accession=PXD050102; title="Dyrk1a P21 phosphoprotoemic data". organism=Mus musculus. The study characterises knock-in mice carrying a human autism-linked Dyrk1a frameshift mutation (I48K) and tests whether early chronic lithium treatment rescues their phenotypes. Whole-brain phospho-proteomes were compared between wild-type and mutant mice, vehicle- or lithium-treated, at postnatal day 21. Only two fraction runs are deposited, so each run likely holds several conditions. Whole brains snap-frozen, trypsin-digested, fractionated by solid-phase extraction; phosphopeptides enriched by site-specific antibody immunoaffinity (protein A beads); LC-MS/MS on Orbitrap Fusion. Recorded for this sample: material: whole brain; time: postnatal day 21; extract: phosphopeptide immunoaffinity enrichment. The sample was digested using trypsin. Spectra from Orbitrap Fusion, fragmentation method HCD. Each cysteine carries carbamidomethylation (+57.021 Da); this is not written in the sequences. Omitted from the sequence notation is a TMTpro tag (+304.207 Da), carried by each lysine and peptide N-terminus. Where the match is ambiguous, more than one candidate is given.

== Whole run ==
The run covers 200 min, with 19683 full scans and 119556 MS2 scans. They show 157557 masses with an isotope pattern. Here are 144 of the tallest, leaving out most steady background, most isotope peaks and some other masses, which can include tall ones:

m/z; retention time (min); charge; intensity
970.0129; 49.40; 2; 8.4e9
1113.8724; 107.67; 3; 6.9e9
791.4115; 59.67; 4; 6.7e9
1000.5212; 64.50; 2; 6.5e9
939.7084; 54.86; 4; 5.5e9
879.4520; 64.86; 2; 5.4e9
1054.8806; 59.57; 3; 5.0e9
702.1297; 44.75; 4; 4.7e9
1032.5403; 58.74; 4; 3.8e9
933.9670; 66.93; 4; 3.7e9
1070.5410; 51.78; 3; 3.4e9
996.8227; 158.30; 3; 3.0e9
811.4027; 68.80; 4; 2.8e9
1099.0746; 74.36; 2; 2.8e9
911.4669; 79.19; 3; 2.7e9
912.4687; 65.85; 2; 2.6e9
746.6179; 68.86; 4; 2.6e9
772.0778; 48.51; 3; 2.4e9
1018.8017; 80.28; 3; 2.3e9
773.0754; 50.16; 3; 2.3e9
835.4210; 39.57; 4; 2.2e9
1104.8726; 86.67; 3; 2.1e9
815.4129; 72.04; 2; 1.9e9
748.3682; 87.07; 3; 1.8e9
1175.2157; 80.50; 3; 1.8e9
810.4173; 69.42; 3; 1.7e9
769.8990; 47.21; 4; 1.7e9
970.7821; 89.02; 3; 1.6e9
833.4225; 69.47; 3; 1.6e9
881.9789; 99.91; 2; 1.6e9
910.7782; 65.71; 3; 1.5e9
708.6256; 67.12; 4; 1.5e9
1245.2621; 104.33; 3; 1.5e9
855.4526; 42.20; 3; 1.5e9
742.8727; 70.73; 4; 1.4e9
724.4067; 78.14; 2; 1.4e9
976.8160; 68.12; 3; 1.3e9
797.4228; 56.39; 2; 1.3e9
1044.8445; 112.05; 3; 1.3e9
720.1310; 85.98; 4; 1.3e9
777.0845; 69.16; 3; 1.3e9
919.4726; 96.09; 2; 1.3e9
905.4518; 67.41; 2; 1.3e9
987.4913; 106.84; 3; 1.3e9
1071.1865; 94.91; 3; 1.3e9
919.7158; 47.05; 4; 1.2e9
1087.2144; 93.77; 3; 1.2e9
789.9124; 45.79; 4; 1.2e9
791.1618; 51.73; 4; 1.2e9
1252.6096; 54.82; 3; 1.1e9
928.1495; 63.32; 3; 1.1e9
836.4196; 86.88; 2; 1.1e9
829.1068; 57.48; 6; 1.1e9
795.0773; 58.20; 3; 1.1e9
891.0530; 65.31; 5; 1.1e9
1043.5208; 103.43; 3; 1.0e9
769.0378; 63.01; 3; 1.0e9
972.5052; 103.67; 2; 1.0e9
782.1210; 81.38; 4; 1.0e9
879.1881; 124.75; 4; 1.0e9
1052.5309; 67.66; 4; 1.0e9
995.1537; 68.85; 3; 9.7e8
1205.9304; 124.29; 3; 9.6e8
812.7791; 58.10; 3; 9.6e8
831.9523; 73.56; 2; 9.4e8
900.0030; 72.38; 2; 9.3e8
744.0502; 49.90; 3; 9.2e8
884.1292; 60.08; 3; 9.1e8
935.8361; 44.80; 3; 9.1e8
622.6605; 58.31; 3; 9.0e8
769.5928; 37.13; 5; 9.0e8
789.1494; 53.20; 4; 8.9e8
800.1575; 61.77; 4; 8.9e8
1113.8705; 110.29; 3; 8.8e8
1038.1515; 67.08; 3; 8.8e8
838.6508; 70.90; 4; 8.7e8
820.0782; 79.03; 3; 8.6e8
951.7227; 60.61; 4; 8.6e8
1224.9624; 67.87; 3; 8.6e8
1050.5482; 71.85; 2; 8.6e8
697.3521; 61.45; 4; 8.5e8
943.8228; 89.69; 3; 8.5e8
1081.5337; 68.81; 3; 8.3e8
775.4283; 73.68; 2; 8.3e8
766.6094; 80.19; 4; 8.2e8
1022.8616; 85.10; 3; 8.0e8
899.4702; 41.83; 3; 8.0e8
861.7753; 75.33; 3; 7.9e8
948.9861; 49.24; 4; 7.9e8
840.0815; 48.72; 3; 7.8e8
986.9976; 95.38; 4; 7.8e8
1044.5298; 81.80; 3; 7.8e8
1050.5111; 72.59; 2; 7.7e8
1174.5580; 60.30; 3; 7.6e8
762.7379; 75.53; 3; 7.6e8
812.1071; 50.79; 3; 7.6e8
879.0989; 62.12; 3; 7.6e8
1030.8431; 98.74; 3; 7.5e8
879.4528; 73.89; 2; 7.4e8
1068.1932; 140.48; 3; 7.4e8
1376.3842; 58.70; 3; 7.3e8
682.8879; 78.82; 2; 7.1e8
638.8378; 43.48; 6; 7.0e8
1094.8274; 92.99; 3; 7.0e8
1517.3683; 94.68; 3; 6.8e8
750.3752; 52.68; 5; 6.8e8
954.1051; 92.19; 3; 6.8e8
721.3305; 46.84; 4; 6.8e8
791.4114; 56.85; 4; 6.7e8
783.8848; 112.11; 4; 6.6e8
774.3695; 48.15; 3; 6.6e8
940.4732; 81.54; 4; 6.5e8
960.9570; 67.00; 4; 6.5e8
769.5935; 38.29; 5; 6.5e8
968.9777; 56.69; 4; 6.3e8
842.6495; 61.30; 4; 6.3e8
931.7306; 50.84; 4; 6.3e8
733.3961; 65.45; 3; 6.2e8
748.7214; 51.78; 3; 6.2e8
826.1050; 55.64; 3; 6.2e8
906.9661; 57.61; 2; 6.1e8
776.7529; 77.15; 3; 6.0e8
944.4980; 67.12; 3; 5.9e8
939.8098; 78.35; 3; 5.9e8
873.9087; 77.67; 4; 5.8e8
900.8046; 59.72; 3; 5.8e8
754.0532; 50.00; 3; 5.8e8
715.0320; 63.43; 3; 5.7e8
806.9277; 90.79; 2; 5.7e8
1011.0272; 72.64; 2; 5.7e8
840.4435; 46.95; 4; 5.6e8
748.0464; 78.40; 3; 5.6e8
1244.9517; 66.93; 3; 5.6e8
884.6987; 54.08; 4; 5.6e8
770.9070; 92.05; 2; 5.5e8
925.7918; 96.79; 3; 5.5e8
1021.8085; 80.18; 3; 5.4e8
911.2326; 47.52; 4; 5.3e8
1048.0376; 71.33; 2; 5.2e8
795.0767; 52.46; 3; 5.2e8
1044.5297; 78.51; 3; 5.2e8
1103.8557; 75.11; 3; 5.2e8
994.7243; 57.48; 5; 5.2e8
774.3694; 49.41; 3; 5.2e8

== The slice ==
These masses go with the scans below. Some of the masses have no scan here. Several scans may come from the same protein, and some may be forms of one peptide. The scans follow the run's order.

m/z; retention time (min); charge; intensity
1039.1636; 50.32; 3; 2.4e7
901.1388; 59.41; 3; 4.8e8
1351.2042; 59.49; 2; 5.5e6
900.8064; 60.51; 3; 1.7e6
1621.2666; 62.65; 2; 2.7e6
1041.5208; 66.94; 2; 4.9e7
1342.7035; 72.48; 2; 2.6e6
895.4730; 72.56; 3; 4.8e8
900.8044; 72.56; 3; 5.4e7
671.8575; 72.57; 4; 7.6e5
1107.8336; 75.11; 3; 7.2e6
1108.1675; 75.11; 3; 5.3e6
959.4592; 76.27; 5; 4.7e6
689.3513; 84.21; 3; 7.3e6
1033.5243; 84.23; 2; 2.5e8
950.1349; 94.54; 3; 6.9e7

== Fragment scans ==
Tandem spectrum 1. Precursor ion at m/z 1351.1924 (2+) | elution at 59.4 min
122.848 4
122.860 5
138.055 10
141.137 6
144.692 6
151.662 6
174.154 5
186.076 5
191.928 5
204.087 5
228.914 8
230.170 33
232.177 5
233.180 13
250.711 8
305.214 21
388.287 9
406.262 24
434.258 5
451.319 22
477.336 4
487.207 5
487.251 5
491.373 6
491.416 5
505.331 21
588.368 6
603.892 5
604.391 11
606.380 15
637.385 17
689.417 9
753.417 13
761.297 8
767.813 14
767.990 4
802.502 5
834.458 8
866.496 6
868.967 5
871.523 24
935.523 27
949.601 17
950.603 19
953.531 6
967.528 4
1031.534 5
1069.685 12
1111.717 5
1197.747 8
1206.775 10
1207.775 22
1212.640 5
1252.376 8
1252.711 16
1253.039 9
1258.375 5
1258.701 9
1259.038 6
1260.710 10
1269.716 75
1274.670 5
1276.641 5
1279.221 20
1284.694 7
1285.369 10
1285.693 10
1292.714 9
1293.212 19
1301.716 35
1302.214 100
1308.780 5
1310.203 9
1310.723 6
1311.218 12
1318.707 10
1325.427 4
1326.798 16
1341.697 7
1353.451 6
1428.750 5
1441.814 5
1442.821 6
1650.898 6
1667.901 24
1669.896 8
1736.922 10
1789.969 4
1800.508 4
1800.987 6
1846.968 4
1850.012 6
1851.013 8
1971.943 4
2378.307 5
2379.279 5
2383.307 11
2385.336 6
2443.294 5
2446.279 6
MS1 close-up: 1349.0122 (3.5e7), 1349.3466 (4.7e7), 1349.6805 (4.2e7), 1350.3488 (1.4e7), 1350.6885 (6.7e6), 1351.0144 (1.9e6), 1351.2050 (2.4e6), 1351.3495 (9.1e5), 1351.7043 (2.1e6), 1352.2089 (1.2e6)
Suggested sequence: TVTM(ox)IS(ph)PEDEQKGEK with an M+1 precursor (high, 99%)
What each peak is:
- cleaved tag, 305.214
- b1, 406.262
- y1, 451.319
- a2, 477.336
- b2, 505.331
- b3-H2O, 588.368
- b3, 606.380
- y3, 637.385
- b4-CH4SO, 689.417
- b4, 753.417
- b5-CH4SO, 802.502
- y9^2, 834.458
- b5, 866.496
- y10-H3PO4^2, 868.967
- b6-H3PO4, 935.523
- internal PEDEQK, 1031.534
- y4, 1069.685
- y5, 1197.747
- b9-H3PO4, 1276.641
- parent-H3PO4^2, 1301.716
- parent-H3PO4^2 13C, 1302.214
- y6-H2O, 1308.780
- parent-CH4SO^2, 1318.707
- y6, 1326.798
- parent-H2O^2, 1341.697
- y7, 1441.814
- y7 13C, 1442.821
- y9-NH3, 1650.898
- y9, 1667.901
- y10-H3PO4, 1736.922
- y11-H3PO4, 1850.012
- y11-H3PO4 13C, 1851.013

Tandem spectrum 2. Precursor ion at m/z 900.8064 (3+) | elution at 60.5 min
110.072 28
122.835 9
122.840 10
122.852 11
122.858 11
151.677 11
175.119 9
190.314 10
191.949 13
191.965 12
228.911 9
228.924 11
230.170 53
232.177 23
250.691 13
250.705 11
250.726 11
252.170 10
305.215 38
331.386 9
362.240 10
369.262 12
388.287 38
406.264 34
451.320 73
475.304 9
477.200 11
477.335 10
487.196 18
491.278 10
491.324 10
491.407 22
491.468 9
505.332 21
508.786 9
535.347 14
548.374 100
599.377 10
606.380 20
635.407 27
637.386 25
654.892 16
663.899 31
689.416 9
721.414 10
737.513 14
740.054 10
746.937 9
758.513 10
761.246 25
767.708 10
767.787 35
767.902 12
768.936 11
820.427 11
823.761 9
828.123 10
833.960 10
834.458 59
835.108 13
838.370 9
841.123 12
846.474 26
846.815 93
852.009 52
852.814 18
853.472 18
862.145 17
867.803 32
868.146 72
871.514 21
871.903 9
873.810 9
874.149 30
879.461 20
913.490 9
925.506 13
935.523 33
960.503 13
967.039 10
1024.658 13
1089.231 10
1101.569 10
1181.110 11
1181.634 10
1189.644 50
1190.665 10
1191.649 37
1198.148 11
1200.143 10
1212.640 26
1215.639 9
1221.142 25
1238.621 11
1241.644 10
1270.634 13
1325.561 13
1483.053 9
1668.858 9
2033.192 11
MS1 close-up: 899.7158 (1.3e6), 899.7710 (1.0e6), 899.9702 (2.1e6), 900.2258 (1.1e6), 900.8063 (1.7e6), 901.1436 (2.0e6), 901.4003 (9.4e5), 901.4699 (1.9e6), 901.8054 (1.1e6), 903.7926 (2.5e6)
Suggested sequence: TVTM(ox)IS(ph)PEDEQKGEK (high, 99%)
What each peak is:
- cleaved tag, 305.215
- b1, 406.264
- y1, 451.320
- a2, 477.335
- b2, 505.332
- y4^2, 535.347
- y5^2, 599.377
- b3, 606.380
- y3, 637.386
- y6-H2O^2, 654.892
- y6^2, 663.899
- b4-CH4SO, 689.416
- y7^2, 721.414
- y9^2, 834.458
- parent-H3PO4^3, 868.146
- y11-H3PO4^2, 925.506
- b6-H3PO4, 935.523

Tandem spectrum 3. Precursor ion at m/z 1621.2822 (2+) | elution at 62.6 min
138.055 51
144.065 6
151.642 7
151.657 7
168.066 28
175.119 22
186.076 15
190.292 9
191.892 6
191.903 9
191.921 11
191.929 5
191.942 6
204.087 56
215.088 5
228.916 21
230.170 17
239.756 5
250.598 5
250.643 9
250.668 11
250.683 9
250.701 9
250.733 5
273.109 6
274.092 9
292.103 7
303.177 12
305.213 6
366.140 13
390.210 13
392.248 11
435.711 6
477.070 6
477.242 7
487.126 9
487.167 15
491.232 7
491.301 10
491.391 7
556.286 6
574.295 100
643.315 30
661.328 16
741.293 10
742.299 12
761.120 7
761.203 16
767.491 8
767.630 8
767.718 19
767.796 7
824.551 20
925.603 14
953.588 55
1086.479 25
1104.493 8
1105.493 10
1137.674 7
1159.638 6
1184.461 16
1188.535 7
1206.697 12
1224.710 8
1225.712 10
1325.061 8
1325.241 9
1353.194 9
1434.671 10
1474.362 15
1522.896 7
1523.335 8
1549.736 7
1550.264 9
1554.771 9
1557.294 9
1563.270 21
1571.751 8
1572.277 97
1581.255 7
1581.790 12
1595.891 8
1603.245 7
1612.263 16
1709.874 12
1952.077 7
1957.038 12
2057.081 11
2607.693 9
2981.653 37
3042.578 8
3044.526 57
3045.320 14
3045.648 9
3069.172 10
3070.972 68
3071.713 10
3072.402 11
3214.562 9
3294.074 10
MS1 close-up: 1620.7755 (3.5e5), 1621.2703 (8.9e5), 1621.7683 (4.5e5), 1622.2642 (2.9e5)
Suggested sequence: SKEPSSPGTDDVFTPGSSDS(ph)PSSQR with an M+1 precursor (fairly high, 90%)
What each peak is:
- y1, 175.119
- y2, 303.177
- cleaved tag, 305.213
- y3, 390.210
- b1, 392.248
- y4, 477.242
- y5-H2O, 556.286
- y5, 574.295
- y6-H3PO4, 643.315
- y6, 741.293
- y6 13C, 742.299
- b2, 824.551
- a3, 925.603
- b3, 953.588
- y11-H3PO4, 1086.479
- b5, 1137.674
- y11, 1184.461
- b6-H2O, 1206.697
- b6, 1224.710
- b6 13C, 1225.712
- parent-NH3^2, 1612.263
- b11, 1709.874
- b14, 2057.081

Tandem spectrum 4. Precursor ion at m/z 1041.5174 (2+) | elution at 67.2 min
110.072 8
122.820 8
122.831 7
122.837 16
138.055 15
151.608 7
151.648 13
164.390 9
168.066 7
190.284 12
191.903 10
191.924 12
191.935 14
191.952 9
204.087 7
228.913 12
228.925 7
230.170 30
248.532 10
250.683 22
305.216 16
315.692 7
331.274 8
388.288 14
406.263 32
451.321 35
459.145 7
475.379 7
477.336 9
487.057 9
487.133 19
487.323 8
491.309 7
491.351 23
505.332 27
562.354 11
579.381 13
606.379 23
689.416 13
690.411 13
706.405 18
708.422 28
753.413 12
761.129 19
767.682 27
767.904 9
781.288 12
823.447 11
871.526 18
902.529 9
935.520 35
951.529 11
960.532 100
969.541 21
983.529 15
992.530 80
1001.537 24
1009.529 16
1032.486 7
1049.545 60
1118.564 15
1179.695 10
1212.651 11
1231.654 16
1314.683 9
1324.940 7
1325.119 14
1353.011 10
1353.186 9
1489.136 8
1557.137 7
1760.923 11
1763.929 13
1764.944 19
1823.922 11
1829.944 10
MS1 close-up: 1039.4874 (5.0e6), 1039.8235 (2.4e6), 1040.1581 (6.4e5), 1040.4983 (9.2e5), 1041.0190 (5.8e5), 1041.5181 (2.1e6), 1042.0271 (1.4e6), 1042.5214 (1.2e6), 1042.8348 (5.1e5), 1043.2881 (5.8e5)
Against scan 2, this peptide measures about 618.38 Da lighter. Shared peaks include that scan's b1, b2, b3 and y1.
Suggested sequence: TVTM(ox)IS(ph)PEDEQK (high, 99%)
What each peak is:
- cleaved tag, 305.216
- b1, 406.263
- y1, 451.321
- a2, 477.336
- b2-H2O, 487.323
- b2, 505.332
- y2-NH3, 562.354
- y2, 579.381
- b3, 606.379
- b4-CH4SO, 689.416
- y3-H2O, 690.411
- y3, 708.422
- b4, 753.413
- y4, 823.447
- b6-H3PO4, 935.520
- parent-H3PO4^2, 992.530
- parent-CH4SO^2, 1009.529
- y6, 1049.545
- y7-H3PO4, 1118.564
- y8-H3PO4, 1231.654

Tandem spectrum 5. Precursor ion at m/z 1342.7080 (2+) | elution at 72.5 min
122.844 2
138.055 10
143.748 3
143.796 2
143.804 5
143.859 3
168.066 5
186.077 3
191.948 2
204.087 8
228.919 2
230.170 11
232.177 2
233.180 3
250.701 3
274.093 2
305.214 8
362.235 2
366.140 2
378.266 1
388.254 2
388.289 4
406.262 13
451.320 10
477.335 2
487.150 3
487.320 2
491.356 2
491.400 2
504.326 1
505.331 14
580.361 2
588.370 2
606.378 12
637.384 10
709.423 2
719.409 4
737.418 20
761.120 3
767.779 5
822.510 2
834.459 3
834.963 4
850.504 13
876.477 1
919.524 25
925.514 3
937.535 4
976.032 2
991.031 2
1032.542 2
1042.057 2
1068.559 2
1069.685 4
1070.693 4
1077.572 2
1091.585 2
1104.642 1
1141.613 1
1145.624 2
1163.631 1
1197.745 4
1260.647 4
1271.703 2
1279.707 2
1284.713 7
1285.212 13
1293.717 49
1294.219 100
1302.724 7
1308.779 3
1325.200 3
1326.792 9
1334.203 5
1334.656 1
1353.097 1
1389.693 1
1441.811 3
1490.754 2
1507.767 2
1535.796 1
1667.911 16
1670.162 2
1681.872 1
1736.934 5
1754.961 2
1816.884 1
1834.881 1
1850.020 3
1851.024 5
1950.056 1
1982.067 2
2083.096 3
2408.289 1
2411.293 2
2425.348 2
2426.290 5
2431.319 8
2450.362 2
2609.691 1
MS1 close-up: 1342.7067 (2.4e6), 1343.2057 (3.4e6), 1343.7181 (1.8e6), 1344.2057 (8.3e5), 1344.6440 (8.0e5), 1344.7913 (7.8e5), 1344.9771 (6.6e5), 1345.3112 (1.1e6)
Relative to scan 2, the neutral mass is about 16.00 Da lighter. The peaks in common include that scan's b1, b2, b3, y1, y3 and y9^2.
Suggested sequence: TVTMIS(ph)PEDEQKGEK (high, 99%)
What each peak is:
- cleaved tag, 305.214
- a1, 378.266
- b1, 406.262
- y1, 451.320
- a2, 477.335
- b2-H2O, 487.320
- b2, 505.331
- y2, 580.361
- b3-H2O, 588.370
- b3, 606.378
- y3, 637.384
- a4, 709.423
- b4-H2O, 719.409
- b4, 737.418
- a5, 822.510
- y9^2, 834.459
- y9^2 13C, 834.963
- b5, 850.504
- b6-H3PO4, 919.524
- y11-H3PO4^2, 925.514
- y12-H3PO4^2, 991.031
- b14-H3PO4^2, 1068.559
- y4, 1069.685
- y4 13C, 1070.693
- b8-H3PO4, 1145.624
- y5, 1197.745
- b9-H3PO4, 1260.647
- parent-H3PO4^2, 1293.717
- parent-H3PO4^2 13C, 1294.219
- y6-H2O, 1308.779
- y6, 1326.792
- parent-NH3^2, 1334.203
- b10-H3PO4, 1389.693
- y7, 1441.811
- y9, 1667.911
- y10-H3PO4, 1736.934
- y10-H2O, 1816.884
- y11-H3PO4, 1850.020
- y11-H3PO4 13C, 1851.024
- b12-H3PO4, 1950.056

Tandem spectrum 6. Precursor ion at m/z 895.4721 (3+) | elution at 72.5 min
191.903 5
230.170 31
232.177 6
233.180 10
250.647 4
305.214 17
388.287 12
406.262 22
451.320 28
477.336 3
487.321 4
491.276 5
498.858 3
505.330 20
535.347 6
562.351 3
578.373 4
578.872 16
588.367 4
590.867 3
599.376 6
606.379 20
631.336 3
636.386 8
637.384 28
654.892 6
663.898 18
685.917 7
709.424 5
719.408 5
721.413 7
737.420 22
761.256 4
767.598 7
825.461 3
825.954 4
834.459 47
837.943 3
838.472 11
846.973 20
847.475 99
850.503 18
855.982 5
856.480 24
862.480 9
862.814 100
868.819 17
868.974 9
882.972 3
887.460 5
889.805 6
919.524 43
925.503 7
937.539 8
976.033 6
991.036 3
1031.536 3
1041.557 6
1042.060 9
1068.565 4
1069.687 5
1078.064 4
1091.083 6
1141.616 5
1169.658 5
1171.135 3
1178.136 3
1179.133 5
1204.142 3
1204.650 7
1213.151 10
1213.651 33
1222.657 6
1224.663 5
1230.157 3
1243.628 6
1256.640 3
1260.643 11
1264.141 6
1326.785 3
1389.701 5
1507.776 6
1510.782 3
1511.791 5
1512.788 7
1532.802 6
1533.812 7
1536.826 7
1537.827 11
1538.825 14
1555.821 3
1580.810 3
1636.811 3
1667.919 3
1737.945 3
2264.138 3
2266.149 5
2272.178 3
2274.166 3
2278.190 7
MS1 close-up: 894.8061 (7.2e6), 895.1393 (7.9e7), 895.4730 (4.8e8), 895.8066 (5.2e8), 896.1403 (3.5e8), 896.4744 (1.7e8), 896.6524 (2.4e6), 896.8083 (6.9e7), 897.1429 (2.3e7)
Same neutral mass as scan 5, at another charge and at about the same time. Recurring here: that scan's b4, b5, y1, y3, y4, y6, y9 and y9^2.
Suggested sequence: TVTMIS(ph)PEDEQKGEK (high, 99%)
What each peak is:
- cleaved tag, 305.214
- b1, 406.262
- y1, 451.320
- a2, 477.336
- b2-H2O, 487.321
- b2, 505.330
- y4^2, 535.347
- y2-H2O, 562.351
- b3-H2O, 588.367
- y5-NH3^2, 590.867
- y5^2, 599.376
- b3, 606.379
- y3, 637.384
- y6-H2O^2, 654.892
- y6^2, 663.898
- a4, 709.424
- b4-H2O, 719.408
- y7^2, 721.413
- b4, 737.420
- y9-H2O^2, 825.461
- y9^2, 834.459
- b5, 850.503
- parent-H3PO4^3, 862.814
- y10-H3PO4^2, 868.974
- parent-NH3^3, 889.805
- b6-H3PO4, 919.524
- y11-H3PO4^2, 925.503
- y12-H3PO4^2, 991.036
- internal PEDEQK, 1031.536
- y13-H3PO4^2, 1041.557
- y13-H3PO4^2 13C, 1042.060
- b14-H3PO4^2, 1068.565
- y4, 1069.687
- y14-H3PO4^2, 1091.083
- b9-H3PO4, 1260.643
- y6, 1326.785
- b10-H3PO4, 1389.701
- y9, 1667.919

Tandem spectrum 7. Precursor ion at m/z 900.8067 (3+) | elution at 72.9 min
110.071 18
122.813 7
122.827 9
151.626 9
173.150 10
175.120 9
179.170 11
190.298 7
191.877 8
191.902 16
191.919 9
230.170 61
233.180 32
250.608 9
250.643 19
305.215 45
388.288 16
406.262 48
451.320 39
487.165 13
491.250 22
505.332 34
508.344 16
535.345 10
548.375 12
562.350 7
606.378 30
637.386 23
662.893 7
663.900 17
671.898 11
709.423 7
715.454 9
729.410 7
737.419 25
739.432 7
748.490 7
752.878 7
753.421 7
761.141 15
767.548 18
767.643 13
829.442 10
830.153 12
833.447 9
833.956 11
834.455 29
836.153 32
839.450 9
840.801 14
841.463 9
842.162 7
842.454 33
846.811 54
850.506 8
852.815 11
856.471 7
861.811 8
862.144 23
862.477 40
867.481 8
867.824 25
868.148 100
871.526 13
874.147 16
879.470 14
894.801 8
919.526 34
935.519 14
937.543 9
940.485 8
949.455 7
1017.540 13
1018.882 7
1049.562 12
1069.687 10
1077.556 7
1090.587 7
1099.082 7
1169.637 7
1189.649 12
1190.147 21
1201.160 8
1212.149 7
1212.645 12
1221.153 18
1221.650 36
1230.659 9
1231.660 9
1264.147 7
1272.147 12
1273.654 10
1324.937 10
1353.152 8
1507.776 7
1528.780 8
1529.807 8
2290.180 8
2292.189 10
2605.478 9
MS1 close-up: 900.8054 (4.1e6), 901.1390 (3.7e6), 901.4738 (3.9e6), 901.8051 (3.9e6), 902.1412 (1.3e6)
The same precursor as scan 2, but 12 min later. The peaks in common include scan 2's b1, b2, b3, y1, y3, y4^2, y6^2 and y9^2.
Suggested sequence: TVTM(ox)IS(ph)PEDEQKGEK (high, 98%)
What each peak is:
- cleaved tag, 305.215
- b1, 406.262
- y1, 451.320
- b2, 505.332
- y4^2, 535.345
- y2-H2O, 562.350
- b3, 606.378
- y3, 637.386
- y6^2, 663.900
- b4, 753.421
- y9^2, 834.455
- parent-H3PO4^3, 868.148
- parent-CH4SO^3, 879.470
- parent-H2O^3, 894.801
- b6-H3PO4, 935.519
- y13-H3PO4^2, 1049.562
- y4, 1069.687
- y14-H3PO4^2, 1099.082

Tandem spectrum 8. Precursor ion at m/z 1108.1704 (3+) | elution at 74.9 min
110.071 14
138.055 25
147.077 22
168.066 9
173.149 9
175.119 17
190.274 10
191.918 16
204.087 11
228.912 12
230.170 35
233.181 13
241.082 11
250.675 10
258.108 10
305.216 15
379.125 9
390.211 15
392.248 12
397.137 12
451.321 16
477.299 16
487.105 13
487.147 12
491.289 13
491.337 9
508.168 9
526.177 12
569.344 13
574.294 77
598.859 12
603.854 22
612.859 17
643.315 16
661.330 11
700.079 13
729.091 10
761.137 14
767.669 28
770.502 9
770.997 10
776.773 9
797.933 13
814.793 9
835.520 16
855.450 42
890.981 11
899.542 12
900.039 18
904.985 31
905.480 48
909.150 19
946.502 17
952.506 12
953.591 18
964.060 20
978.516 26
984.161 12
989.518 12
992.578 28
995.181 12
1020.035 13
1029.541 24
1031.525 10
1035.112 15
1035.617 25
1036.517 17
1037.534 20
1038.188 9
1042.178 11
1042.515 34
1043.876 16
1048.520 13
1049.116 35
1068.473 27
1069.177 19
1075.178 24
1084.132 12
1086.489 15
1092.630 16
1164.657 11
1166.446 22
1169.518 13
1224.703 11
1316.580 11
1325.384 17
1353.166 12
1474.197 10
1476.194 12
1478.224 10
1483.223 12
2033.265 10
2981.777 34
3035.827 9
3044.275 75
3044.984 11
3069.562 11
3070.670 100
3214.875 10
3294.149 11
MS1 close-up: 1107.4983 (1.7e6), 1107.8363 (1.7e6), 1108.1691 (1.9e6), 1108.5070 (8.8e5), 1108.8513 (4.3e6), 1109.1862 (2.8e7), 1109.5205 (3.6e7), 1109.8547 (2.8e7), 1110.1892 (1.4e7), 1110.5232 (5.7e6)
Suggested sequence: SKEPSSPGTDDVFT(ph)PGSSDS(ph)PSSQR with an M+2 precursor (low, 45%); SKEPSSPGTDDVFT(ph)PGS(ph)SDSPSSQR with an M+2 precursor (very low, 25%); SKEPSSPGTDDVFT(ph)PGSS(ph)DSPSSQR with an M+2 precursor (very low, 20%)
What each peak is for the first candidate:
- y1, 175.119
- cleaved tag, 305.216
- y3, 390.211
- b1, 392.248
- b3^2, 477.299
- b5^2, 569.344
- y5, 574.294
- b6-H2O^2, 603.854
- b6^2, 612.859
- y6-H3PO4, 643.315
- b10^2, 797.933
- b11^2, 855.450
- b12^2, 904.985
- b12^2 13C, 905.480
- b3, 953.591
- b13^2, 978.516
- b14-H3PO4^2, 1020.035
- y11-H3PO4, 1086.489
- y11-H2O, 1166.446
- b6, 1224.703

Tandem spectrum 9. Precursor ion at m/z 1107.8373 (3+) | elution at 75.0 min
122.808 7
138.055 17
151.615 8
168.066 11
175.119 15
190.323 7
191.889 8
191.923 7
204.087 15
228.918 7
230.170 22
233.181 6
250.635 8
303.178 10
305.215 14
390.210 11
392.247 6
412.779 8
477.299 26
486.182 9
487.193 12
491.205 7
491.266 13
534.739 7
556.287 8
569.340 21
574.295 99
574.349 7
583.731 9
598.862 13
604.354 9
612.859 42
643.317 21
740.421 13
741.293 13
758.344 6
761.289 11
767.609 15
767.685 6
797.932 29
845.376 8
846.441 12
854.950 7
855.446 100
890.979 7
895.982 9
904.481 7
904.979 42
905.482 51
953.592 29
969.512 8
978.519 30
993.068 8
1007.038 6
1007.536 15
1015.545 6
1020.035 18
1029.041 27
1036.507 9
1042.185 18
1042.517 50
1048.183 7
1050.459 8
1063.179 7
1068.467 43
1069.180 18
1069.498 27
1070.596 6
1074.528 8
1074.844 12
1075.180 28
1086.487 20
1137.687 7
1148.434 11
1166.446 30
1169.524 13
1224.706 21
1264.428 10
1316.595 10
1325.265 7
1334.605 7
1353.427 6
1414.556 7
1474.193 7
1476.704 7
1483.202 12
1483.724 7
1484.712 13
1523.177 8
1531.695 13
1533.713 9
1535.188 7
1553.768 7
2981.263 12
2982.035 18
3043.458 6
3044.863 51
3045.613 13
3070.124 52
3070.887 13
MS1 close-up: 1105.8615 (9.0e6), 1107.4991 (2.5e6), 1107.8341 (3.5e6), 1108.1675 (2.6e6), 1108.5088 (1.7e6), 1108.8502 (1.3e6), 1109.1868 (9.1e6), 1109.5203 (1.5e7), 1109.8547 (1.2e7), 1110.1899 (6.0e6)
Suggested sequence: SKEPSSPGTDDVFTPGS(ph)SDS(ph)PSSQR with an M+1 precursor (fairly high, 85%); SKEPSSPGTDDVFT(ph)PGSSDS(ph)PSSQR with an M+1 precursor (very low, 5%)
What each peak is for the first candidate:
- y1, 175.119
- y2, 303.178
- cleaved tag, 305.215
- y3, 390.210
- b1, 392.247
- b2^2, 412.779
- b3^2, 477.299
- internal PGTDD, 486.182
- y5-H2O, 556.287
- b5^2, 569.340
- y5, 574.295
- y11-H3PO4^2, 583.731
- b6^2, 612.859
- y6-H3PO4, 643.317
- b9^2, 740.421
- y6, 741.293
- y7-H3PO4, 758.344
- b10^2, 797.932
- y8-H3PO4, 845.376
- b11-H2O^2, 846.441
- b11^2, 855.446
- b12-H2O^2, 895.982
- b12^2, 904.979
- b12^2 13C, 905.482
- b3, 953.592
- b13-H2O^2, 969.512
- b13^2, 978.519
- b14-H2O^2, 1020.035
- b14^2, 1029.041
- parent-H3PO4^3, 1074.844
- parent-H3PO4^3 13C, 1075.180
- b5, 1137.687
- y11-H3PO4, 1166.446
- b6, 1224.706
- y11, 1264.428
- y13-H3PO4, 1414.556

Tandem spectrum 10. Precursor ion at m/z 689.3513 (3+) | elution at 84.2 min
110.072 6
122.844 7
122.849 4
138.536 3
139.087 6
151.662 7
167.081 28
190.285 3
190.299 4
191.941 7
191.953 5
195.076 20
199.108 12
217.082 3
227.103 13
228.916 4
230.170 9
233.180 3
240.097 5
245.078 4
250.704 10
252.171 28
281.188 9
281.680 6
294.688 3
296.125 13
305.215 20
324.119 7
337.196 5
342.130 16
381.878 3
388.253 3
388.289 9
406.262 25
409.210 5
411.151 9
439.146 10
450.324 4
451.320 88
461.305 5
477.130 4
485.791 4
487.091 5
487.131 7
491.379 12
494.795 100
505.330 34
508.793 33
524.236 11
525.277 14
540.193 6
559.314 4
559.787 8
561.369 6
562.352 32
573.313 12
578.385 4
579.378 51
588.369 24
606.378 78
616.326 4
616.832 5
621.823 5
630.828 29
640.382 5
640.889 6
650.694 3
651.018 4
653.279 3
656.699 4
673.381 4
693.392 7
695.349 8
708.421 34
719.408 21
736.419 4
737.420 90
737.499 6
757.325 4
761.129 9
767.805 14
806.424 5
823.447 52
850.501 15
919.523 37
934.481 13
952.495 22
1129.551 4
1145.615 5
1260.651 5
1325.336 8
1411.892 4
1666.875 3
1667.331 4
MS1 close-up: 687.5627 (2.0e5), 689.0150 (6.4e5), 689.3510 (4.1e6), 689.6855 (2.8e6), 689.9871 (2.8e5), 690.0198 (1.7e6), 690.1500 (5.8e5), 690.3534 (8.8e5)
Relative to scan 4, this peptide measures about 15.99 Da lighter. Shared peaks include scan 4's b1, b2, b3, y1, y2, y3 and y4. Moved by the same mass: scan 4's b4 to 737.420.
Suggested sequence: TVTMIS(ph)PEDEQK (high, 99%)
What each peak is:
- internal PE-CO, 199.108
- internal ED-CO, 217.082
- internal PE, 227.103
- internal ED, 245.078
- y2-NH3^2, 281.680
- cleaved tag, 305.215
- internal PED-H2O, 324.119
- internal PED, 342.130
- b1, 406.262
- y1, 451.320
- b2, 505.330
- y6^2, 525.277
- y7-H3PO4^2, 559.787
- y2-H2O, 561.369
- y2-NH3, 562.352
- a3, 578.385
- y2, 579.378
- b3-H2O, 588.369
- b3, 606.378
- y8-H3PO4^2, 616.326
- y8-H3PO4^2 13C, 616.832
- y3, 708.421
- b4-H2O, 719.408
- b4, 737.420
- y4-NH3, 806.424
- y4, 823.447
- b5, 850.501
- b6-H3PO4, 919.523
- y5-H2O, 934.481
- y5, 952.495
- b8-H3PO4, 1145.615
- b9-H3PO4, 1260.651

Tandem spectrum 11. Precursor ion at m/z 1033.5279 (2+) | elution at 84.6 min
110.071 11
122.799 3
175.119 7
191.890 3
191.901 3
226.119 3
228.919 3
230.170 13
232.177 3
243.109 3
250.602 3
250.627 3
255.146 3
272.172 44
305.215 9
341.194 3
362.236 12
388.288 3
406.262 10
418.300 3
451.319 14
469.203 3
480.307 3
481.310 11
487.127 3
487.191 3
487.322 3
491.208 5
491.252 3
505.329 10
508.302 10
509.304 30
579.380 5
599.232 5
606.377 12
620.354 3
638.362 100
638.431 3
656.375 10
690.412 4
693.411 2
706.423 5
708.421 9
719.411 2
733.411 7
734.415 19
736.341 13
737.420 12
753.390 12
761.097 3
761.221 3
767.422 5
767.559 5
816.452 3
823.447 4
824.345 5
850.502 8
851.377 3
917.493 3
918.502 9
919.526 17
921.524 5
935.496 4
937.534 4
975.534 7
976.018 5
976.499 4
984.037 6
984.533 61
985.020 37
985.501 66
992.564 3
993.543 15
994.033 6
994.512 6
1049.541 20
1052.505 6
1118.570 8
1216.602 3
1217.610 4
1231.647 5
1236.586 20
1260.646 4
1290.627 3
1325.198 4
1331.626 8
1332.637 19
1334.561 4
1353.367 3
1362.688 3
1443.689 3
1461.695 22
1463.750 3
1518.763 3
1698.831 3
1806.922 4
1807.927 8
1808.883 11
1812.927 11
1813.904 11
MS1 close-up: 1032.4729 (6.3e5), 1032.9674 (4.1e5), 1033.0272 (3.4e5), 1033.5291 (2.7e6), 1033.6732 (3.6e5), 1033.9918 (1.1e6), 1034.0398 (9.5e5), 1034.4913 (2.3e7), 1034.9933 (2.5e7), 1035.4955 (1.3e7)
Same neutral mass as scan 10, at another charge and at about the same time. The peaks in common include that scan's b2, b3, b4, b5, y1, y2, y3 and y4.
Suggested sequence: TVTMIS(ph)PEDEQK (high, 99%)
What each peak is:
- cleaved tag, 305.215
- b1, 406.262
- y1, 451.319
- b2-H2O, 487.322
- b2, 505.329
- y2, 579.380
- internal PEDEQ, 599.232
- b3, 606.377
- y3-H2O, 690.412
- y3, 708.421
- b4-H2O, 719.411
- b4, 737.420
- y4, 823.447
- b5, 850.502
- b6-H3PO4, 919.526
- parent-H3PO4^2, 984.533
- y6, 1049.541
- y7-H3PO4, 1118.570
- y8-H3PO4, 1231.647
- b9-H3PO4, 1260.646
- y9-H3PO4, 1362.688

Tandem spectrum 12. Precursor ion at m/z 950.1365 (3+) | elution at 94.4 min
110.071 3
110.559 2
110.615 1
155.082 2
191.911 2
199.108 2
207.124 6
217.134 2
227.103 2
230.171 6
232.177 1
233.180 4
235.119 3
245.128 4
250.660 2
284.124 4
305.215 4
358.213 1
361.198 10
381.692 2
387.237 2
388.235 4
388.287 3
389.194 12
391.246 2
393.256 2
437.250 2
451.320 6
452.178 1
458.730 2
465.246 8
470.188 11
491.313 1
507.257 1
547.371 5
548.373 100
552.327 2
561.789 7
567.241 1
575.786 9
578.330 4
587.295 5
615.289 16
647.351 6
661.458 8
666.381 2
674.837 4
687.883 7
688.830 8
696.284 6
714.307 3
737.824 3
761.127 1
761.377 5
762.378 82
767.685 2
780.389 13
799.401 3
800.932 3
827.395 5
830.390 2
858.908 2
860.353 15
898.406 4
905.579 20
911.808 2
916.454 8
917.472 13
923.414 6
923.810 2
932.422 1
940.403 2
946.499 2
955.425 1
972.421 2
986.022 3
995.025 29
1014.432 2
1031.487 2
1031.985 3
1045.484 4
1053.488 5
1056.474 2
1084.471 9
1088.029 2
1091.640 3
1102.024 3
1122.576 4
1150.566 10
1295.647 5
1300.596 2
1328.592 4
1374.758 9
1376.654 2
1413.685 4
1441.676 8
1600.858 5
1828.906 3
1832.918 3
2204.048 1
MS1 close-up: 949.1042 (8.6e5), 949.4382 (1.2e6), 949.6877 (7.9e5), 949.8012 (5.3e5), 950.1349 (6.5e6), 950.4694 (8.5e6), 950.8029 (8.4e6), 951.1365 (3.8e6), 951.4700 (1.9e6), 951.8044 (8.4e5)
Suggested sequence: CLS(ph)DPGPHPEPGEGEPFIPK (high, 99%)
What each peak is:
- imm H, 110.071
- internal PG, 155.082
- internal PE-CO, 199.108
- internal PH-CO, 207.124
- internal PF-CO, 217.134
- internal PE, 227.103
- internal PH, 235.119
- internal PF, 245.128
- internal EPG, 284.124
- cleaved tag, 305.215
- internal PFI, 358.213
- internal PGPH, 389.194
- a1, 437.250
- y1, 451.320
- b1, 465.246
- internal PGEGE, 470.188
- y2, 548.373
- internal PEPGEG, 567.241
- b8-H3PO4^2, 575.786
- b2, 578.330
- internal PGPHPE, 615.289
- b3-H3PO4, 647.351
- y3, 661.458
- y10^2, 687.883
- b10-H3PO4^2, 688.830
- b10^2, 737.824
- b4-H3PO4, 762.378
- y12^2, 800.932
- b13-H3PO4^2, 830.390
- b14-H3PO4^2, 858.908
- b4, 860.353
- y5, 905.579
- b6-H3PO4, 916.454
- parent-H3PO4^3, 917.472
- y15^2, 946.499
- b15^2, 972.421
- y16-H2O^2, 986.022
- y16^2, 995.025
- b6, 1014.432
- b17-H3PO4^2, 1045.484
- y7, 1091.640
- b18-H3PO4^2, 1102.024
- b8-H3PO4, 1150.566
- y10, 1374.758
- b10-H3PO4, 1376.654
- y12, 1600.858

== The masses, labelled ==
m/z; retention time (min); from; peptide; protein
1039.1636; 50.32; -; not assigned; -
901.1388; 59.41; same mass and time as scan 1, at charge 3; TVTM(ox)IS(ph)PEDEQKGEK with an M+1 precursor; Kiaa0513
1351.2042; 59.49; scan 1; TVTM(ox)IS(ph)PEDEQKGEK with an M+1 precursor; Kiaa0513
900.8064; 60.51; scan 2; TVTM(ox)IS(ph)PEDEQKGEK; Kiaa0513
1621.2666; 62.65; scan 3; SKEPSSPGTDDVFTPGSSDS(ph)PSSQR with an M+1 precursor; Slc9a1
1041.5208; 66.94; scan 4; TVTM(ox)IS(ph)PEDEQK; Kiaa0513
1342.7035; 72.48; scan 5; TVTMIS(ph)PEDEQKGEK; Kiaa0513
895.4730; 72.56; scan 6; TVTMIS(ph)PEDEQKGEK; Kiaa0513
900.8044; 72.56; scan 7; TVTM(ox)IS(ph)PEDEQKGEK; Kiaa0513
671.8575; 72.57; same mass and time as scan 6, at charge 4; TVTMIS(ph)PEDEQKGEK; Kiaa0513
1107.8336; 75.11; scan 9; SKEPSSPGTDDVFTPGS(ph)SDS(ph)PSSQR with an M+1 precursor (site uncertain); Slc9a1
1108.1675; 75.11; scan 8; SKEPSSPGTDDVFT(ph)PGSSDS(ph)PSSQR with an M+2 precursor (site uncertain); Slc9a1
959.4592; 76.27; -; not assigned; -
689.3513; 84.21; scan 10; TVTMIS(ph)PEDEQK; Kiaa0513
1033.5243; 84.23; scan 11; TVTMIS(ph)PEDEQK; Kiaa0513
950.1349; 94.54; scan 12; CLS(ph)DPGPHPEPGEGEPFIPK; Slc9a1

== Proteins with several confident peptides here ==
- Scans 1, 2, 4, 5, 6, 7, 10 and 11: 2 peptides of Uncharacterized protein KIAA0513 (Kiaa0513, Q8R0A7). These scans cover residues 270-284 of its 407 residues.
- Scans 3, 8, 9 and 12: 2 peptides of Sodium/hydrogen exchanger 1 (Slc9a1, Q61165). These scans cover residues 771-795 and 799-818 of its 820 residues.